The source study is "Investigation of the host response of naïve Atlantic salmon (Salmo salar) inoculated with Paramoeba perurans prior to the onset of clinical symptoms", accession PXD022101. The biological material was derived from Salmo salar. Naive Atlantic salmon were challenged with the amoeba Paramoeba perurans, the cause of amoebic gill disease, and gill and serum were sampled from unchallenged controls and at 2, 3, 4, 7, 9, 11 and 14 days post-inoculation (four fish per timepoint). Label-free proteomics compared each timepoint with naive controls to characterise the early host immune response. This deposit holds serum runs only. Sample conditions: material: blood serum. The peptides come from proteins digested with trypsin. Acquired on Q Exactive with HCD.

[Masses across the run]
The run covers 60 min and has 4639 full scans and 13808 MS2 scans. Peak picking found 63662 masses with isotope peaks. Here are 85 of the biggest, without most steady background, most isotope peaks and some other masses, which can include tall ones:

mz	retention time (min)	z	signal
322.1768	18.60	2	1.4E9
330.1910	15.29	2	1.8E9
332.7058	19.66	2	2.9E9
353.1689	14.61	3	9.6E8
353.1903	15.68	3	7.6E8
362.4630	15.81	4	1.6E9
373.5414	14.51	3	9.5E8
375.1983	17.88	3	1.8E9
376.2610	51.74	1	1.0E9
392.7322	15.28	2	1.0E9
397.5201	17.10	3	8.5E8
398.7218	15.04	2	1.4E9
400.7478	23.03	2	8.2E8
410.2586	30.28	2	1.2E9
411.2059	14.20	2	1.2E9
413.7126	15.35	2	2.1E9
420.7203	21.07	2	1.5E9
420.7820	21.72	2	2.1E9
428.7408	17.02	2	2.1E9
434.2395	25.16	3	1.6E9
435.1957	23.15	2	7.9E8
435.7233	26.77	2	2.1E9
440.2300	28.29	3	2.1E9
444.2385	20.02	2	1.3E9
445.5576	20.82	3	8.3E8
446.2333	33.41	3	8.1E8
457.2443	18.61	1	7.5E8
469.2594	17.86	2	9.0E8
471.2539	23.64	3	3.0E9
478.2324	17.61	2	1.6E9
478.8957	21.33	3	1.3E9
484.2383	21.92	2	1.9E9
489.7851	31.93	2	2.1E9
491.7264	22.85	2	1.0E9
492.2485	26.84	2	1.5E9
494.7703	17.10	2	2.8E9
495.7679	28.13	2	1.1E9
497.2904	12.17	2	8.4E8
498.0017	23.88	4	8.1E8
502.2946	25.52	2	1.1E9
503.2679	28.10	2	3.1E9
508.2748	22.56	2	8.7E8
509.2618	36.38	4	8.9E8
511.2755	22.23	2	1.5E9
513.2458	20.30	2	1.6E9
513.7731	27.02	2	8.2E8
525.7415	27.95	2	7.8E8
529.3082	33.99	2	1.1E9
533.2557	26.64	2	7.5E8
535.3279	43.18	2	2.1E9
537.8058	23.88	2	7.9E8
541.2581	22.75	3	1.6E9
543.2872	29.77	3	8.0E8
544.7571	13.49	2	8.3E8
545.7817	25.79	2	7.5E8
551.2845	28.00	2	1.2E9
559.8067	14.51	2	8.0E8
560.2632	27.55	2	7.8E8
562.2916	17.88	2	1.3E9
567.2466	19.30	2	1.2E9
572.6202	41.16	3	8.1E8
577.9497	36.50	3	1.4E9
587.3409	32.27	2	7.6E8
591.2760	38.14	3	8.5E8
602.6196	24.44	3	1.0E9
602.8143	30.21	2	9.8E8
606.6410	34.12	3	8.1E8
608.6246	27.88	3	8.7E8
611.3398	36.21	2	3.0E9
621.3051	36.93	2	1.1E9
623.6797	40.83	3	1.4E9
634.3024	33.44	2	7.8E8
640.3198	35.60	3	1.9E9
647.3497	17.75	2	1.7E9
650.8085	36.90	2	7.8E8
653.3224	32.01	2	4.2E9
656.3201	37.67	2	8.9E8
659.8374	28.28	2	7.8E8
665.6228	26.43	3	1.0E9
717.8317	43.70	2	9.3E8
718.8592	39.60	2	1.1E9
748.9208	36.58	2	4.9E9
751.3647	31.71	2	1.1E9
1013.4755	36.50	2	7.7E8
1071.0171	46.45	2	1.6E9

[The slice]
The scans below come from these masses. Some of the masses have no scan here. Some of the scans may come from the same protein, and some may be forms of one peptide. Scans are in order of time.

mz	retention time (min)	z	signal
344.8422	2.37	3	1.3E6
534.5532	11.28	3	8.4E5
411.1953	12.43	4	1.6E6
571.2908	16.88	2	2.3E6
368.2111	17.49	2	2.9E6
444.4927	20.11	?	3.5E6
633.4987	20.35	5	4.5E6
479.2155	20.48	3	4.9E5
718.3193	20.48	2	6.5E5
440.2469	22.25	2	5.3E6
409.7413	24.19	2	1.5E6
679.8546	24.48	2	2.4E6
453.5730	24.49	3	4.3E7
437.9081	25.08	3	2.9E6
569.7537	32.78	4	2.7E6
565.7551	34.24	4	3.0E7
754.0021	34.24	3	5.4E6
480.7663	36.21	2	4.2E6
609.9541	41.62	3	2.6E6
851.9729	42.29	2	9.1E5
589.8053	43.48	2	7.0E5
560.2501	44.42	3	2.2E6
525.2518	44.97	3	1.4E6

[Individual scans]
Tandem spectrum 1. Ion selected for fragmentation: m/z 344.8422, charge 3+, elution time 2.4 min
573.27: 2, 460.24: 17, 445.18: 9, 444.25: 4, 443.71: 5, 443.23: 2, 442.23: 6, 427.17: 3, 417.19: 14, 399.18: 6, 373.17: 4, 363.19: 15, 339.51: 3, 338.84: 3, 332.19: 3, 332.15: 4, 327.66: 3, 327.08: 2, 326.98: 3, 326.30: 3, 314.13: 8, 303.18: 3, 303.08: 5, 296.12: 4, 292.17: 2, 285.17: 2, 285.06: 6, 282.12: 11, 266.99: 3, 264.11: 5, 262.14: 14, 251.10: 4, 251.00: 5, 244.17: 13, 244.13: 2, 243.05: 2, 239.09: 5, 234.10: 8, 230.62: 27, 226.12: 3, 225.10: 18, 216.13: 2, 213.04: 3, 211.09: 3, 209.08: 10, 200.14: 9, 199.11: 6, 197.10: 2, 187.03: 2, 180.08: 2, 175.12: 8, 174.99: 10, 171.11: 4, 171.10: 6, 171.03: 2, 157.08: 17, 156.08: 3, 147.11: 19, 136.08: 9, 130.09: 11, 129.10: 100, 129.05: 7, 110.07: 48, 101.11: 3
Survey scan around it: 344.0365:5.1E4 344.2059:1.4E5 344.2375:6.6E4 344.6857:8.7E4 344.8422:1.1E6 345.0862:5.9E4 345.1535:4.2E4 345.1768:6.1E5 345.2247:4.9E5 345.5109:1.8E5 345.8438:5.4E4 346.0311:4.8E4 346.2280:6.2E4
Top candidate: HSGYKPTDK
Confidence: 99%
Not ruled out: n/a
Ions assigned: 129.10 [y1-H2O], 110.07 [imm(H)], 230.62 [y4 2+], 147.11 [y1], 225.10 [b2], 460.24 [y4], 363.19 [y3], 417.19 [a4], 262.14 [y2], 282.12 [b3], 130.09 [y1-NH3], 445.18 [b4], 136.08 [imm(Y)], 314.13 [int. PTD], 442.23 [y4-H2O], 199.11 [int. PT], 264.11 [b3-H2O], 443.71 [b8 2+], 296.12 [int. PTD-H2O], 171.11 [int. PT-CO], 338.84 [precursor-H2O 3+], 101.11 [imm(K)], 427.17 [b4-H2O], 244.13 [y2-H2O], 292.17 [int. YK], 197.10 [a2]

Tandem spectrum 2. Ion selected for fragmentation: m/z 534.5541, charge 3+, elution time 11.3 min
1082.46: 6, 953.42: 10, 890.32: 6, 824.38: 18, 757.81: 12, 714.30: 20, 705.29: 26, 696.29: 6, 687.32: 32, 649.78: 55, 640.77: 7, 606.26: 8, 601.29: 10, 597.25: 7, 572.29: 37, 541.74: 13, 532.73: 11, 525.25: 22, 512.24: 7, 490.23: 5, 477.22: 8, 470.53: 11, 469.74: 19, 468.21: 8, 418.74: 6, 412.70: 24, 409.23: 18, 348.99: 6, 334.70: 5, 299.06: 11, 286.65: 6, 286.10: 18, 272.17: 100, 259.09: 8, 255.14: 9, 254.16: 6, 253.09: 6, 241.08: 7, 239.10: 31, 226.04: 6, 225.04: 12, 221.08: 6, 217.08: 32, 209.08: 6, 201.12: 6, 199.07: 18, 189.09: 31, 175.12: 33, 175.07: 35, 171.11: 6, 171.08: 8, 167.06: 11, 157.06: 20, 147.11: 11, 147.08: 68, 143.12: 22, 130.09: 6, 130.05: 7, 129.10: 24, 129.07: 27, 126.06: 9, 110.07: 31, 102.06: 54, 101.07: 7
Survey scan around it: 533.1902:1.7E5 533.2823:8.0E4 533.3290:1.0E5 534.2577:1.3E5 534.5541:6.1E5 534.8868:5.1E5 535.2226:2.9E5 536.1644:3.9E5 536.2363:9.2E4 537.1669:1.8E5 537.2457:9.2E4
Top candidate: SSESEEEHDYHPR
Confidence: 99%
Not ruled out: n/a
Ions assigned: 272.17 [y2], 147.08 [a2], 649.78 [y10 2+], 102.06 [imm(E)], 572.29 [y4], 175.07 [b2], 175.12 [y1], 687.32 [y5], 217.08 [int. SE], 189.09 [int. SE-CO], 110.07 [imm(H)], 705.29 [y11-H2O 2+], 412.70 [y6 2+], 157.06 [b2-H2O], 714.30 [y11 2+], 824.38 [y6], 199.07 [int. SE-H2O], 409.23 [y3], 286.10 [b3-H2O], 541.74 [y8 2+], 757.81 [y12 2+], 532.73 [y8-H2O 2+], 953.42 [y7], 255.14 [y2-NH3], 477.22 [y7 2+], 259.09 [int. EE], 606.26 [y9 2+], 468.21 [y7-H2O 2+], 241.08 [int. EE-H2O], 597.25 [y9-H2O 2+], 640.77 [y10-H2O 2+], 286.65 [y4 2+], 1082.46 [y8], 253.09 [int. HD], 254.16 [y2-H2O]

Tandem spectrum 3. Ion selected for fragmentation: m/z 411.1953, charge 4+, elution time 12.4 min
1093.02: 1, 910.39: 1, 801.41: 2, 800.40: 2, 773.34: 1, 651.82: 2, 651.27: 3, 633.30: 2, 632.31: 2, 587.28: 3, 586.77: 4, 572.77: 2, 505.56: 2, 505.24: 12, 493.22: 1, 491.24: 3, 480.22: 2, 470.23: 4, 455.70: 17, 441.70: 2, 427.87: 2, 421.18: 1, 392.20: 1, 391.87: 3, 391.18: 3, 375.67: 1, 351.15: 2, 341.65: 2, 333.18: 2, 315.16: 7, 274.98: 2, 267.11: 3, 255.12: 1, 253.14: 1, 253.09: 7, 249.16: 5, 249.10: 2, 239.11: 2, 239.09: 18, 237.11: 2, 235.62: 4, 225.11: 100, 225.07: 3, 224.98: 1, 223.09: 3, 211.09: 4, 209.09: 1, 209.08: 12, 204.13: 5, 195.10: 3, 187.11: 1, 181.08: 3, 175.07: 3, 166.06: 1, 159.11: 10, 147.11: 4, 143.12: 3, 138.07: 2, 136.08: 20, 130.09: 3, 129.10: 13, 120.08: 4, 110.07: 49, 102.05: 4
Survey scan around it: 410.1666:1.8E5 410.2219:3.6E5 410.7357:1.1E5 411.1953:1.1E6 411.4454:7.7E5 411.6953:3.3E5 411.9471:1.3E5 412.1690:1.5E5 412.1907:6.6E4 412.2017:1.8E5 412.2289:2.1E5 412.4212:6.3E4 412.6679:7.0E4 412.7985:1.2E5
Top candidate: HDSEGRVEVYHEGK
Confidence: 99%
Not ruled out: n/a
Ions assigned: 110.07 [imm(H)], 136.08 [imm(Y)], 455.70 [b8 2+], 129.10 [y1-H2O], 505.24 [b9 2+], 315.16 [y3-H2O], 253.09 [b2], 204.13 [y2], 586.77 [b10 2+], 102.05 [imm(E)], 470.23 [y4], 147.11 [y1], 235.62 [y4 2+], 130.09 [y1-NH3], 391.18 [b7 2+], 391.87 [y10 3+], 480.22 [b12 3+], 651.82 [y11 2+], 341.65 [b6 2+], 633.30 [y5], 333.18 [y3], 187.11 [y2-NH3], 910.39 [b8]

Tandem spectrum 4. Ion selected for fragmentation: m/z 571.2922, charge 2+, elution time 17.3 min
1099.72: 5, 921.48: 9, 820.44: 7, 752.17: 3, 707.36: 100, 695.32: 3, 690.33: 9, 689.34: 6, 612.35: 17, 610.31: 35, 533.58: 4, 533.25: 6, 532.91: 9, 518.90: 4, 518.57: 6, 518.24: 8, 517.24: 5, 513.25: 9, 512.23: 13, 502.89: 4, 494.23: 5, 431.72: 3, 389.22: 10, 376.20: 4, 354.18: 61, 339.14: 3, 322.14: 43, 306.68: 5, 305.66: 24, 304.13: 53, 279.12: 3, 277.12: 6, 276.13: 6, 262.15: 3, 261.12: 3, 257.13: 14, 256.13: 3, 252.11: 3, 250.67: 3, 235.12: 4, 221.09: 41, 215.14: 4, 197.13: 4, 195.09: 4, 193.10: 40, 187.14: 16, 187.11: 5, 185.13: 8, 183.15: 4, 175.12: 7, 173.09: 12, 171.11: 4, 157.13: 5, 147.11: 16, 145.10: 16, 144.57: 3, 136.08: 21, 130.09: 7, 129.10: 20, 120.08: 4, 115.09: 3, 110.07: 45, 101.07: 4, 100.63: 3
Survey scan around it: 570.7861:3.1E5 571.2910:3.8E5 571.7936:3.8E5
Top candidate: GYTLPPHNSR
Confidence: 99%
Not ruled out: n/a
Ions assigned: 707.36 [y6], 354.18 [y6 2+], 304.13 [b3-H2O], 110.07 [imm(H)], 322.14 [b3], 221.09 [b2], 193.10 [a2], 610.31 [y5], 305.66 [y5 2+], 136.08 [imm(Y)], 187.14 [int. TL-CO], 690.33 [y6-NH3], 513.25 [y4], 820.44 [y7], 175.12 [y1], 533.25 [int. PPHNS], 689.34 [y6-H2O], 376.20 [y3], 197.13 [int. TL-H2O], 215.14 [int. TL], 235.12 [int. PH], 431.72 [b8-H2O 2+], 252.11 [int. HN], 339.14 [int. HNS], 262.15 [y2]

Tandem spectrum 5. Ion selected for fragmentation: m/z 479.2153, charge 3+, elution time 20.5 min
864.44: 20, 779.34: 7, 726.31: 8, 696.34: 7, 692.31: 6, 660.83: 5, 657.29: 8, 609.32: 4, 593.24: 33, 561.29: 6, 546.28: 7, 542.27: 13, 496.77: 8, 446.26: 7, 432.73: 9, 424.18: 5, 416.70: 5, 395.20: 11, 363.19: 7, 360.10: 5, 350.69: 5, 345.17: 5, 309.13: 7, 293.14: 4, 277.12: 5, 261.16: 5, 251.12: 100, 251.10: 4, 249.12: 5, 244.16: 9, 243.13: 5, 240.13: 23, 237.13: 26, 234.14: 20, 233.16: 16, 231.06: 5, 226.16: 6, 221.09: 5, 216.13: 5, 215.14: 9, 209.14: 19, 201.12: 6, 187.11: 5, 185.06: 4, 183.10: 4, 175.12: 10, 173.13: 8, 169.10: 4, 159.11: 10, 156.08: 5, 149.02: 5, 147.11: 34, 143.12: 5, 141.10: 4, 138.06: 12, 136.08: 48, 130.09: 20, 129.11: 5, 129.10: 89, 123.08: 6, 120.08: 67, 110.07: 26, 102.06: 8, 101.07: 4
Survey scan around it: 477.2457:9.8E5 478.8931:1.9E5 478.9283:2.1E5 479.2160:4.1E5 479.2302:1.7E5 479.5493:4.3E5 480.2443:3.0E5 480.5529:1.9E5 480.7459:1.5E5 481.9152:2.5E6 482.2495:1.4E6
Top candidate: HVTGFDSVDDESK
Confidence: 99%
Not ruled out: n/a
Ions assigned: 129.10 [y1-H2O], 120.08 [imm(F)], 147.11 [y1], 593.24 [y5], 237.13 [b2], 110.07 [imm(H)], 234.14 [y2], 130.09 [y1-NH3], 209.14 [a2], 542.27 [b5], 395.20 [b4], 102.06 [imm(E)], 657.29 [b6], 726.31 [b7-H2O], 363.19 [y3], 779.34 [y7], 692.31 [y6], 360.10 [int. DDE], 345.17 [y3-H2O], 216.13 [y2-H2O]

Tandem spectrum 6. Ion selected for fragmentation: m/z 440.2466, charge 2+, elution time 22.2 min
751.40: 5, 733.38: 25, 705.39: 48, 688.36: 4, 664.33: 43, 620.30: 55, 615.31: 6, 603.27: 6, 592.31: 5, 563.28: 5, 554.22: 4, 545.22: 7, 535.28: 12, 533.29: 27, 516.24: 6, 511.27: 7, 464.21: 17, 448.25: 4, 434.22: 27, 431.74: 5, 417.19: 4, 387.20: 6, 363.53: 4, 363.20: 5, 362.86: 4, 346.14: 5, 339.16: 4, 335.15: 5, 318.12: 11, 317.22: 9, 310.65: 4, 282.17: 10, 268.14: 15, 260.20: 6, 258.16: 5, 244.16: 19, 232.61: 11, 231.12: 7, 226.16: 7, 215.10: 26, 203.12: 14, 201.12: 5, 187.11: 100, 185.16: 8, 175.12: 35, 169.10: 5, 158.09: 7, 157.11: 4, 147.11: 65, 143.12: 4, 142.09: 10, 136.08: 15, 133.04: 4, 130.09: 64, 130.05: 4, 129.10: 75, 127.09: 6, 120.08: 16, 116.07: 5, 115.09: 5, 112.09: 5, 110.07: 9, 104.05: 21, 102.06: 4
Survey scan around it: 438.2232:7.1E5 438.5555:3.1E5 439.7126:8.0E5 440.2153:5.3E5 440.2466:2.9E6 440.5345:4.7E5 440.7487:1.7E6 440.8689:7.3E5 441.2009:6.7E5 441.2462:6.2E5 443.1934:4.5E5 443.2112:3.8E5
Top candidate: RFC(cam)VGLK
Confidence: 98%
Not ruled out: n/a
Ions assigned: 129.10 [y1-H2O], 147.11 [y1], 130.09 [y1-NH3], 620.30 [b5], 705.39 [a6], 733.38 [b6], 464.21 [b3], 120.08 [imm(F)], 535.28 [a4], 317.22 [y3], 603.27 [b5-NH3], 260.20 [y2], 431.74 [precursor-NH3 2+], 112.09 [imm(R-NH3)], 592.31 [a5], 563.28 [b4], 133.04 [imm(C(cam))], 310.65 [b5 2+]
Apparently also in the isolation window: DVMVVC(cam)R, charge 2, m/z 439.71; its peaks: 175.12 [y1], 215.10 [b2], 335.15 [y2], 346.14 [b3], 434.22 [y3], 533.29 [y4], 664.33 [y5]

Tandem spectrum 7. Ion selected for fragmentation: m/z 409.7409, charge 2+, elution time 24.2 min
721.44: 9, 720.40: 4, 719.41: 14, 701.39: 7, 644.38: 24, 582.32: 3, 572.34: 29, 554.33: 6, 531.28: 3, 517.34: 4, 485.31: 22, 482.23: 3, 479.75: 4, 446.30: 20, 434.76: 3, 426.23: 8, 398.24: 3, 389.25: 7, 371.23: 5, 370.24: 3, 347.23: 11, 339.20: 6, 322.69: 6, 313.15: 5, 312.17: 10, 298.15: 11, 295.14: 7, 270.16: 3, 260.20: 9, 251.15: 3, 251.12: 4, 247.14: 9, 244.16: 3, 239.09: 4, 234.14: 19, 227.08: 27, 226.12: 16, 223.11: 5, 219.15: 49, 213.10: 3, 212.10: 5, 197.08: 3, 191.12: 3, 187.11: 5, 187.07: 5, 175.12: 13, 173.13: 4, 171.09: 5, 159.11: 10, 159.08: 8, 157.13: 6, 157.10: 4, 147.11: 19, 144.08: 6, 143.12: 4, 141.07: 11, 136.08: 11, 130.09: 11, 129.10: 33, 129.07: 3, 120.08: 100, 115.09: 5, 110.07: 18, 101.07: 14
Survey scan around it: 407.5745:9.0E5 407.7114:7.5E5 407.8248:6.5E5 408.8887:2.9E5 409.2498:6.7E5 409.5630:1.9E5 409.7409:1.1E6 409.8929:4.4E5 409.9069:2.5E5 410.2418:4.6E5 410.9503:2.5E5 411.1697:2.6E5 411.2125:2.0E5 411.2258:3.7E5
Top candidate: VFSPQLK
Confidence: 98%
Not ruled out: n/a
Ions assigned: 120.08 [imm(F)], 219.15 [a2], 129.10 [y1-H2O], 572.34 [y5], 485.31 [y4], 147.11 [y1], 226.12 [int. PQ], 719.41 [y6], 101.07 [imm(Q)], 130.09 [y1-NH3], 260.20 [y2], 247.14 [b2], 426.23 [int. SPQL], 295.14 [int. SPQ-H2O], 701.39 [y6-H2O], 339.20 [int. PQL], 554.33 [y5-H2O], 371.23 [y3-NH3], 313.15 [int. SPQ]

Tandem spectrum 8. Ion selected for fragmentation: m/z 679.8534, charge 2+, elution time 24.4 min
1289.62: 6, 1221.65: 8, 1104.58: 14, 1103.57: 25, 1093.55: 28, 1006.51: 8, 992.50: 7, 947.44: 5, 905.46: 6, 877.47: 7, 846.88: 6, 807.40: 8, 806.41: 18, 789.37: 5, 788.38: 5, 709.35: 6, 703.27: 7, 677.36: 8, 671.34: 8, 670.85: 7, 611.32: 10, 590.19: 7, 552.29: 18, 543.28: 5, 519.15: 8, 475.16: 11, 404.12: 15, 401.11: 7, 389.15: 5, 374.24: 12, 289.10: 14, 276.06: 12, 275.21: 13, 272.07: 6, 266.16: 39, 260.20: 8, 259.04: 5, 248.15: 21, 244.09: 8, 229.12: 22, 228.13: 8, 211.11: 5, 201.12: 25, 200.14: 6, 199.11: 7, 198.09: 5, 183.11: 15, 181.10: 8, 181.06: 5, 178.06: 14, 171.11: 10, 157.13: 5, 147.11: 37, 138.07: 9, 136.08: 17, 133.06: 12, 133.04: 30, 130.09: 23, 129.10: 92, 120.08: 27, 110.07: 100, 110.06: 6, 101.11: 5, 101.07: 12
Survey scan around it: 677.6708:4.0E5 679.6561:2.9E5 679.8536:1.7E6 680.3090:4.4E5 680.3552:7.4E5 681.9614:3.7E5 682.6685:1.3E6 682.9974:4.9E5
Top candidate: HKTDLNFENLK
Confidence: 99%
Not ruled out: n/a
Ions assigned: 110.07 [imm(H)], 129.10 [y1-H2O], 266.16 [b2], 147.11 [y1], 1093.55 [y9], 120.08 [imm(F)], 130.09 [y1-NH3], 248.15 [b2-H2O], 374.24 [y3], 611.32 [y10 2+], 671.34 [precursor-NH3 2+], 260.20 [y2], 1221.65 [y10], 670.85 [precursor-H2O 2+], 877.47 [y7], 992.50 [y8], 709.35 [b6], 101.11 [imm(K)]

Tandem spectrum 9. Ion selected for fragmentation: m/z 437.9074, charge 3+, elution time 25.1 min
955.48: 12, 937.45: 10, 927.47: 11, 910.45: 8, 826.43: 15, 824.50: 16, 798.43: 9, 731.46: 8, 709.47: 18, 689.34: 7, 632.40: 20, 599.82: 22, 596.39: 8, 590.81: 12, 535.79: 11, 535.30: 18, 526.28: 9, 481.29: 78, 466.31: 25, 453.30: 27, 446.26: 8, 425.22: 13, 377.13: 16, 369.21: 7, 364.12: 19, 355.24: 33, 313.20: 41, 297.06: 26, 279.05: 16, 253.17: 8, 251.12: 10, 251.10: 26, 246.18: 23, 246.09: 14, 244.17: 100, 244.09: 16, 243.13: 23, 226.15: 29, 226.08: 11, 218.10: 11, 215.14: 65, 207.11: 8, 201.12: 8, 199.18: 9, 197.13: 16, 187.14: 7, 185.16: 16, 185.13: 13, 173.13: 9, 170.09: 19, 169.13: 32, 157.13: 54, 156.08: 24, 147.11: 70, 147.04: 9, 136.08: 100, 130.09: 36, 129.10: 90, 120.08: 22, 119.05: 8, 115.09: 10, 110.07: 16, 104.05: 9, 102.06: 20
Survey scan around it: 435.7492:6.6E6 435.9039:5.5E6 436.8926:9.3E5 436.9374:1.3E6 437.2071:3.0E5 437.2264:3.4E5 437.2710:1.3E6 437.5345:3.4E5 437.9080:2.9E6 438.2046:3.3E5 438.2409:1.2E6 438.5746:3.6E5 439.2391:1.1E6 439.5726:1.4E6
Top candidate: IENMDLRPVPK
Confidence: 99%
Not ruled out: n/a
Ions assigned: 244.17 [y2], 129.10 [y1-H2O], 147.11 [y1], 215.14 [a2], 130.09 [y1-NH3], 355.24 [y6 2+], 226.15 [y2-H2O], 466.31 [int. LRPV], 243.13 [b2], 599.82 [y10 2+], 102.06 [imm(E)], 535.30 [y9 2+], 709.47 [y6], 824.50 [y7], 590.81 [y10-H2O 2+], 104.05 [imm(M)], 596.39 [y5]

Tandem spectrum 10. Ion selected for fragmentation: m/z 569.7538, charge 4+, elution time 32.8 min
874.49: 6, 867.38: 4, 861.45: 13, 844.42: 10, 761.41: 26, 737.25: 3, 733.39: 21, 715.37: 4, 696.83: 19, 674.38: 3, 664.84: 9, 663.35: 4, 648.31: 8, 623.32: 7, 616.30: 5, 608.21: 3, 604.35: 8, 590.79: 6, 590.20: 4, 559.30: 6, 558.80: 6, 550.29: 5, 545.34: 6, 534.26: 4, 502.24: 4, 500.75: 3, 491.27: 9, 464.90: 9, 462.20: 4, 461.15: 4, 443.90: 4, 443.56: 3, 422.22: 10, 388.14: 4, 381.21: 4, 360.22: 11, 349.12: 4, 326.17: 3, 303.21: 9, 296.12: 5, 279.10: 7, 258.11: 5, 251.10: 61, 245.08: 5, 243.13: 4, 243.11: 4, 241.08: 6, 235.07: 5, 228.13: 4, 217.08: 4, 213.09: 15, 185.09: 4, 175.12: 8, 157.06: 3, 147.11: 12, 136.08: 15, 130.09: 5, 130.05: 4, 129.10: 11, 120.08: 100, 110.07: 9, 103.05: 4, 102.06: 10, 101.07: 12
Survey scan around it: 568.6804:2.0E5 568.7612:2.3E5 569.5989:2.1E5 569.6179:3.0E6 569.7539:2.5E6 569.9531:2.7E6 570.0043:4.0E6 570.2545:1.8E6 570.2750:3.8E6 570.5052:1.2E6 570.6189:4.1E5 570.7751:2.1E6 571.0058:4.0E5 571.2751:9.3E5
Top candidate: FSDEEEFPDLSLHNNHM(ox)AK
Confidence: 99%
Not ruled out: n/a
Ions assigned: 120.08 [imm(F)], 696.83 [y12 2+], 147.11 [y1], 129.10 [y1-H2O], 102.06 [imm(E)], 464.90 [y12 3+], 664.84 [y12-CH4SO 2+], 110.07 [imm(H)], 648.31 [y11 2+], 590.79 [y10 2+], 130.09 [y1-NH3], 243.11 [y4-NH3 2+], 534.26 [y9 2+], 590.20 [b5-H2O], 867.38 [y7], 461.15 [int. SDEE], 502.24 [y4], 737.25 [b6], 326.17 [int. PDL], 608.21 [b5]

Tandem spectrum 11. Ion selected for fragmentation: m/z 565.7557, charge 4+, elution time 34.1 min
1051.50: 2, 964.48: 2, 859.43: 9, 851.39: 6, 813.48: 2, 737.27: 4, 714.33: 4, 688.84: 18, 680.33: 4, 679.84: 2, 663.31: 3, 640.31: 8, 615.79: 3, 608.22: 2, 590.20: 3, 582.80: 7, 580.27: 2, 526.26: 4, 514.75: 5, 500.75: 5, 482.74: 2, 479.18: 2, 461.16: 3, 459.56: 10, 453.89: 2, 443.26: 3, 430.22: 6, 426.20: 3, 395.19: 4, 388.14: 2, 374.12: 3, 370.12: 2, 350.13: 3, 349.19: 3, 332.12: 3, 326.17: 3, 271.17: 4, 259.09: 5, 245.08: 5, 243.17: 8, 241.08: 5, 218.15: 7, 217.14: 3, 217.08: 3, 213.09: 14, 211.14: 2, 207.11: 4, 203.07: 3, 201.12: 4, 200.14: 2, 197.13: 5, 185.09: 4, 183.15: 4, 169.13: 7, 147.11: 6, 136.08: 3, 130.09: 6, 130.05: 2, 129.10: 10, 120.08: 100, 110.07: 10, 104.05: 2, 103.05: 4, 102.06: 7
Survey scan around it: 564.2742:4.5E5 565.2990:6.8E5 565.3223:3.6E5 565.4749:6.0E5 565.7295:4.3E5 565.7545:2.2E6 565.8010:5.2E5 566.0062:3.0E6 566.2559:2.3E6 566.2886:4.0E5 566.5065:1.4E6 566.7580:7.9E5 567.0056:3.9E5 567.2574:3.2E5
Compared with scan 10, the neutral mass is about 15.99 Da lighter. The peaks in common include scan 10's b5, b6 and y1. Moved by the same mass, divided by the ion's charge: scan 10's y7 to 851.39, y9 2+ to 526.26, y10 2+ to 582.80, y11 2+ to 640.31, y12 2+ to 688.84.
Top candidate: FSDEEEFPDLSLHNNHMAK
Confidence: 99%
Not ruled out: n/a
Ions assigned: 120.08 [imm(F)], 688.84 [y12 2+], 213.09 [int. PD], 129.10 [y1-H2O], 459.56 [y12 3+], 110.07 [imm(H)], 640.31 [y11 2+], 218.15 [y2], 582.80 [y10 2+], 102.06 [imm(E)], 130.09 [y1-NH3], 147.11 [y1], 851.39 [y7], 259.09 [int. EE], 245.08 [int. DE], 241.08 [int. EE-H2O], 714.33 [y6], 737.27 [b6], 185.09 [int. PD-CO], 201.12 [y2-NH3], 526.26 [y9 2+], 207.11 [a2], 680.33 [y12-NH3 2+], 326.17 [int. PDL], 349.19 [y3], 203.07 [int. SD], 426.20 [y7 2+], 350.13 [b3], 374.12 [int. DEE], 217.08 [int. DE-CO], 1051.50 [y9], 200.14 [y2-H2O], 104.05 [imm(M)], 964.48 [y8], 479.18 [b4], 608.22 [b5], 482.74 [y8 2+], 679.84 [y12-H2O 2+]

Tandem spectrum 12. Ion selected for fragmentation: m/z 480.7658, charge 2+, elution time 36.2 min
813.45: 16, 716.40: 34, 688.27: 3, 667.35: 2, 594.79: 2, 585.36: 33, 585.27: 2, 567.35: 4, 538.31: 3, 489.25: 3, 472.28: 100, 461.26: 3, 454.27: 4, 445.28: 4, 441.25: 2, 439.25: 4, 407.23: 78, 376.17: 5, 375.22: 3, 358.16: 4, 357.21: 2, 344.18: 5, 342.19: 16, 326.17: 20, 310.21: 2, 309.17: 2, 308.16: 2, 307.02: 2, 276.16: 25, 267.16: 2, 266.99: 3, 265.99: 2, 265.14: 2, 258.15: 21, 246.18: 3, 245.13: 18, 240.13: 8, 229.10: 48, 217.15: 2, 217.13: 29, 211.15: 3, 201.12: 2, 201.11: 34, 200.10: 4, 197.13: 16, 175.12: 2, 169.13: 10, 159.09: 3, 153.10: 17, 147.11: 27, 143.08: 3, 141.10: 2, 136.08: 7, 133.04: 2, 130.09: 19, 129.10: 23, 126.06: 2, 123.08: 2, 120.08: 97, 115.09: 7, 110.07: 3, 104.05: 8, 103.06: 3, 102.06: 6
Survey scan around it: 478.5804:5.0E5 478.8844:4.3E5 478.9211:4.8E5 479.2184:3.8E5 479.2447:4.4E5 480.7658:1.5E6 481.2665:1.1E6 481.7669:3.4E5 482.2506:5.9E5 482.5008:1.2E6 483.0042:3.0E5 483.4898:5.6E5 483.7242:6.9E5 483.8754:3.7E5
Top candidate: FPMIPVEK
Confidence: 99%
Not ruled out: n/a
Ions assigned: 472.28 [y4], 120.08 [imm(F)], 407.23 [y7 2+], 229.10 [int. PM], 201.11 [int. PM-CO], 716.40 [y6], 585.36 [y5], 217.13 [a2], 147.11 [y1], 276.16 [y2], 129.10 [y1-H2O], 258.15 [y2-H2O], 326.17 [int. PVE], 130.09 [y1-NH3], 245.13 [b2], 197.13 [int. PV], 342.19 [int. PMI], 813.45 [y7], 169.13 [int. PV-CO], 104.05 [imm(M)], 102.06 [imm(E)], 376.17 [b3], 454.27 [y4-H2O], 567.35 [y5-H2O], 358.16 [b3-H2O], 489.25 [b4], 461.26 [a4], 211.15 [int. IP], 375.22 [y3], 538.31 [int. PMIPV], 310.21 [int. IPV], 441.25 [int. MIPV], 667.35 [int. PMIPVE], 357.21 [y3-H2O]

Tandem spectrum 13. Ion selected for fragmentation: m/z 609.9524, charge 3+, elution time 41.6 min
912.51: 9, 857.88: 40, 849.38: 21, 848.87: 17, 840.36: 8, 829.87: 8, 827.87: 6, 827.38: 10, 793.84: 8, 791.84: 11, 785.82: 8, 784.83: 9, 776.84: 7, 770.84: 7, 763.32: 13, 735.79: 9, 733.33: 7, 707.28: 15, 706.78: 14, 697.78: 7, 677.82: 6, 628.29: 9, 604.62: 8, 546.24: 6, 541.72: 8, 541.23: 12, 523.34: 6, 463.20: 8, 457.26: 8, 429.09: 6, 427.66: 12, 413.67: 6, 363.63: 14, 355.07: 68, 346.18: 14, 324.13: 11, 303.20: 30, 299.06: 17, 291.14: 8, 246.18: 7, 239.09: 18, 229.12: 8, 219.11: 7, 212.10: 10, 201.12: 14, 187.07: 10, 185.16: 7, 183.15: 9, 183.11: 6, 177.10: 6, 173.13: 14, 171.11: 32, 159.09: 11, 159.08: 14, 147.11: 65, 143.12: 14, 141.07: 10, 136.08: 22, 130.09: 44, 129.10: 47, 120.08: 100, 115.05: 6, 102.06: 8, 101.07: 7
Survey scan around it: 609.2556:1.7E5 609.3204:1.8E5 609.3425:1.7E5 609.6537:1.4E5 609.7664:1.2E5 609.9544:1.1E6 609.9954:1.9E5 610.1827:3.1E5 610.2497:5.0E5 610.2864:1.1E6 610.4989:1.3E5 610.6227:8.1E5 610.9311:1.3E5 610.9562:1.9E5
Top candidate: LGSSEVDQVQMVVDGVK, carrying a calcium ion in place of two protons (+37.947 Da) at an undetermined site
Confidence: 40%
Not ruled out: something else 60%
Ions assigned: 147.11 [y1], 129.10 [y1-H2O], 130.09 [y1-NH3], 857.88 [y16 2+], 171.11 [b2], 303.20 [y3], 849.38 [y16-NH3 2+], 848.87 [y16-H2O 2+], 143.12 [a2], 628.29 [y11 2+], 102.06 [imm(E)], 101.07 [imm(Q)], 246.18 [y2], 733.33 [y13-H2O 2+], 677.82 [y12 2+]

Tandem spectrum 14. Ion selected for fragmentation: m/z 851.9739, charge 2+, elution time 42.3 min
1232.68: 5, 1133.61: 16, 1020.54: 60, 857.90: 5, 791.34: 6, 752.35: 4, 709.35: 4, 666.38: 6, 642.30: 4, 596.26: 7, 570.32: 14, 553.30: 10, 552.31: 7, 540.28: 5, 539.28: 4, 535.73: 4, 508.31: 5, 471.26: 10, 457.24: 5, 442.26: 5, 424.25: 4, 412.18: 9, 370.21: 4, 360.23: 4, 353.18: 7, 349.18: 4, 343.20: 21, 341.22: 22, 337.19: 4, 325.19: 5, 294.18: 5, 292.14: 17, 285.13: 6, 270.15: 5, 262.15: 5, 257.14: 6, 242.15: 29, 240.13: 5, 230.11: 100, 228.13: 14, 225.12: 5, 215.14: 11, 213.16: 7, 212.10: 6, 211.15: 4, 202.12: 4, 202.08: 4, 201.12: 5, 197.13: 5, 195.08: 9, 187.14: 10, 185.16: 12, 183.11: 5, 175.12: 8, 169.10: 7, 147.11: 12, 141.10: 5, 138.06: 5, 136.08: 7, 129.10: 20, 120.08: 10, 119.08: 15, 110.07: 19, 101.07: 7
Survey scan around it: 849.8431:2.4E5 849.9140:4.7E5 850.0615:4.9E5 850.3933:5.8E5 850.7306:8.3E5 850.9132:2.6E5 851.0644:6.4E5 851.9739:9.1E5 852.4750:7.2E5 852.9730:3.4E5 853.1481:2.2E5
Top candidate: TQIQVLPAGGETTLFK
Confidence: 99%
Not ruled out: n/a
Ions assigned: 230.11 [b2], 1020.54 [y10], 242.15 [int. QI], 341.22 [int. IQV], 343.20 [b3], 129.10 [y1-H2O], 1133.61 [y11], 228.13 [int. QV], 570.32 [b5], 185.16 [int. VL-CO], 147.11 [y1], 215.14 [int. TL], 471.26 [b4], 187.14 [int. TL-CO], 553.30 [b5-NH3], 120.08 [imm(F)], 412.18 [int. PAGGE], 552.31 [b5-H2O], 101.07 [imm(Q)], 169.10 [int. PA], 213.16 [int. VL], 212.10 [b2-H2O], 666.38 [b6-NH3], 1232.68 [y12], 325.19 [b3-H2O], 141.10 [int. PA-CO], 294.18 [y2], 508.31 [y4], 197.13 [int. TL-H2O], 202.12 [a2], 370.21 [int. QIQ], 211.15 [int. LP]

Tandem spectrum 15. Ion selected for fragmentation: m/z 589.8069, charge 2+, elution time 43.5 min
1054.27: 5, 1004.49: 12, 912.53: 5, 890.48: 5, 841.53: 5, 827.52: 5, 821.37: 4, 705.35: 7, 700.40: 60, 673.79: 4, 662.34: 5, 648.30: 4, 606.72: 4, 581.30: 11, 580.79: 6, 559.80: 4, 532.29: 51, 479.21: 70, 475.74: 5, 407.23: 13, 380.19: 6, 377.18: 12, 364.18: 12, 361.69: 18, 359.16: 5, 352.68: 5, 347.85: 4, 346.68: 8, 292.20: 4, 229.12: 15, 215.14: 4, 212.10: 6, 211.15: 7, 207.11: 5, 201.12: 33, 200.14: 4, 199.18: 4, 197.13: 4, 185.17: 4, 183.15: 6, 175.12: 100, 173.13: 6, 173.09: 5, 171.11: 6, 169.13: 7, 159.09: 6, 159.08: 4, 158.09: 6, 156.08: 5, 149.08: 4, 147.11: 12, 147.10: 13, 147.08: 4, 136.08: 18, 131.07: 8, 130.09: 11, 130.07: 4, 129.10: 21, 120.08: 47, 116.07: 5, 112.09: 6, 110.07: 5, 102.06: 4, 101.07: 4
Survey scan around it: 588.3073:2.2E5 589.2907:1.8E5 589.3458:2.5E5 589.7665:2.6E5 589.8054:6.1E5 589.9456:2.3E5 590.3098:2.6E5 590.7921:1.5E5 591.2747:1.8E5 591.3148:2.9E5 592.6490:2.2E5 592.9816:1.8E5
Top candidate: DLLDPIISDR plus a sodium ion in place of a proton (+21.982 Da), site not determined
Confidence: 85%
Not ruled out: something else 15%
Ions assigned: 175.12 [y1], 479.21 [b4], 700.40 [y6], 532.29 [y9 2+], 201.12 [a2], 229.12 [b2], 1004.49 [b9], 377.18 [y3], 364.18 [int. LLD(na)], 581.30 [precursor-NH3 2+], 211.15 [int. PI], 183.15 [int. PI-CO], 112.09 [imm(R-NH3)], 158.09 [y1-NH3], 580.79 [precursor-H2O 2+], 475.74 [y8 2+], 359.16 [y3-H2O]

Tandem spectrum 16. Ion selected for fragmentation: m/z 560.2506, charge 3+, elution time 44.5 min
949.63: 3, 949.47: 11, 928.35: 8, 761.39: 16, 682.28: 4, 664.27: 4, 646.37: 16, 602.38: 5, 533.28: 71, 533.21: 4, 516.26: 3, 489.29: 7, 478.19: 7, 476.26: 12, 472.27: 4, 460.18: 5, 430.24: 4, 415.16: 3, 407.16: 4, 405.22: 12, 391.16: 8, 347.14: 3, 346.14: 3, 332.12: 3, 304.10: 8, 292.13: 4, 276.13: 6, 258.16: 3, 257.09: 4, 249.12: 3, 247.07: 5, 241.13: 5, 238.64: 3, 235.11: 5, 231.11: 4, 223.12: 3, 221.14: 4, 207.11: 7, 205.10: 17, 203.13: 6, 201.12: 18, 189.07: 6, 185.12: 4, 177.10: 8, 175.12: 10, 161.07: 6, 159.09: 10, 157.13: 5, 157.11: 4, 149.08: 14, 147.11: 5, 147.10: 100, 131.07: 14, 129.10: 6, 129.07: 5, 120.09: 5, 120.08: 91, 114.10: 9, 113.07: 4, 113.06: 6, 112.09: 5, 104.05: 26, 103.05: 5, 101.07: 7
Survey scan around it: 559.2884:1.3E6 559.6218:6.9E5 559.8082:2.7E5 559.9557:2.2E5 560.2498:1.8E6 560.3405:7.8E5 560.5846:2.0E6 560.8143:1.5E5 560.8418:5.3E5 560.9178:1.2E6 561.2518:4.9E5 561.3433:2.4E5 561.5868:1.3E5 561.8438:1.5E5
Top candidate: unassigned

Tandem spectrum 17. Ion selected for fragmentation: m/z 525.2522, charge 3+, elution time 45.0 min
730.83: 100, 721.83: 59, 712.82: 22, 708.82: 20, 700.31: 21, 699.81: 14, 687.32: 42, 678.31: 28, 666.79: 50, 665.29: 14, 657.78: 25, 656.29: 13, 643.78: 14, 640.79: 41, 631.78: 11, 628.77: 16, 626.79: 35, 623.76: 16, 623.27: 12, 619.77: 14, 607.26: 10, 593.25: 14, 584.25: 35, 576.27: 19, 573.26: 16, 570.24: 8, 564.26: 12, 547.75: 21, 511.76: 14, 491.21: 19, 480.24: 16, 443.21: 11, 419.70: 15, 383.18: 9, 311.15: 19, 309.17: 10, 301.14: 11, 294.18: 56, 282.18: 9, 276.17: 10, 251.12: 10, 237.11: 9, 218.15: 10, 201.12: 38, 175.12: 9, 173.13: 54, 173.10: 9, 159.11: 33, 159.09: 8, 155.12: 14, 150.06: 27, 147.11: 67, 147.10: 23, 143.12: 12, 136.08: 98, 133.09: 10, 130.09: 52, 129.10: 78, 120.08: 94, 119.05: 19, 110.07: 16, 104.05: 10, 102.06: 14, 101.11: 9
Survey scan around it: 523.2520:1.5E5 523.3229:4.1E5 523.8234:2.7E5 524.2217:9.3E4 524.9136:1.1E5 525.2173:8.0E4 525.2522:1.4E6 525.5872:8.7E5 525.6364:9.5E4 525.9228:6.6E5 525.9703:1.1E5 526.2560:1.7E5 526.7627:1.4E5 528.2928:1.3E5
Top candidate: LSVEALNTLDGEFK, carrying a calcium ion in place of two protons (+37.947 Da) at an undetermined site
Confidence: 40%
Not ruled out: something else 60%
Ions assigned: 730.83 [y13 2+], 120.08 [imm(F)], 129.10 [y1-H2O], 147.11 [y1], 721.83 [y13-H2O 2+], 294.18 [y2], 173.13 [a2], 130.09 [y1-NH3], 687.32 [y12 2+], 201.12 [b2], 678.31 [y12-H2O 2+], 480.24 [y4], 628.77 [y11-H2O 2+], 102.06 [imm(E)], 276.17 [y2-H2O], 101.11 [imm(K)], 282.18 [b3-H2O]

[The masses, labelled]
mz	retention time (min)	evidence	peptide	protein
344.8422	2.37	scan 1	HSGYKPTDK	ckm2
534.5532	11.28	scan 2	SSESEEEHDYHPR	LG3BP
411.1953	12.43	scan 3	HDSEGRVEVYHEGK	LG3BP
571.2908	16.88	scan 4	GYTLPPHNSR	ckm2
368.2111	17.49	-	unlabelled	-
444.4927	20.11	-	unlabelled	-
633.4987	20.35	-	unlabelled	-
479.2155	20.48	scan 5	HVTGFDSVDDESK	ampd1
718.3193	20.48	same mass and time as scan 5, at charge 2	HVTGFDSVDDESK	ampd1
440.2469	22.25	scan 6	RFC(cam)VGLK	ckm2
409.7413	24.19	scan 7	VFSPQLK	ampd1
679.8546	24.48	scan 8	HKTDLNFENLK	ckm2
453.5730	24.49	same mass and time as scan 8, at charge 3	HKTDLNFENLK	ckm2
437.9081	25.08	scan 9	IENMDLRPVPK	Macrophage-capping protein (A0A1S3LWQ4)
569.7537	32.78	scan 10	FSDEEEFPDLSLHNNHM(ox)AK	a variant or close relative of ckm2
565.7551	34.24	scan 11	FSDEEEFPDLSLHNNHMAK	a variant or close relative of ckm2
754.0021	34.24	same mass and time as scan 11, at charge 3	FSDEEEFPDLSLHNNHMAK	a variant or close relative of ckm2
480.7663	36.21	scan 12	FPMIPVEK	LG3BP
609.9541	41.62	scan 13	LGSSEVDQVQMVVDGVK and a calcium ion in place of two protons (+37.947 Da), position not fixed by the fragments (only a guess)	ckm2, if the peptide is right
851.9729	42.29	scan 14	TQIQVLPAGGETTLFK	Macrophage-capping protein (A0A1S3LWQ4)
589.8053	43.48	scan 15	DLLDPIISDR and a sodium ion in place of a proton (+21.982 Da), position not fixed by the fragments	ckm2
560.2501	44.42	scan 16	unlabelled	-
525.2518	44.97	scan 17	LSVEALNTLDGEFK and a calcium ion in place of two protons (+37.947 Da), position not fixed by the fragments (only a guess)	ckm2, if the peptide is right

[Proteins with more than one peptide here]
- Scans 1, 4, 6, 8, 10, 11 and 15: 6 peptides of creatine kinase (ckm2, B5DGP0) or of its close relatives. Scans 13 and 17 may belong here too.
- Scans 2, 3 and 12: 3 peptides of Galectin-3-binding protein (LG3BP, B5X3W8). These scans cover residues 47-60, 378-385 and 426-438 of its 597 residues.
- Scans 5 and 7: 2 peptides of AMP deaminase (ampd1, B5DFU7). These scans cover residues 442-448 and 499-511 of its 740 residues.
- Scans 9 and 14: 2 peptides of Macrophage-capping protein (LOC106568976, A0A1S3LWQ4). These scans cover residues 21-31 and 319-334 of its 720 residues.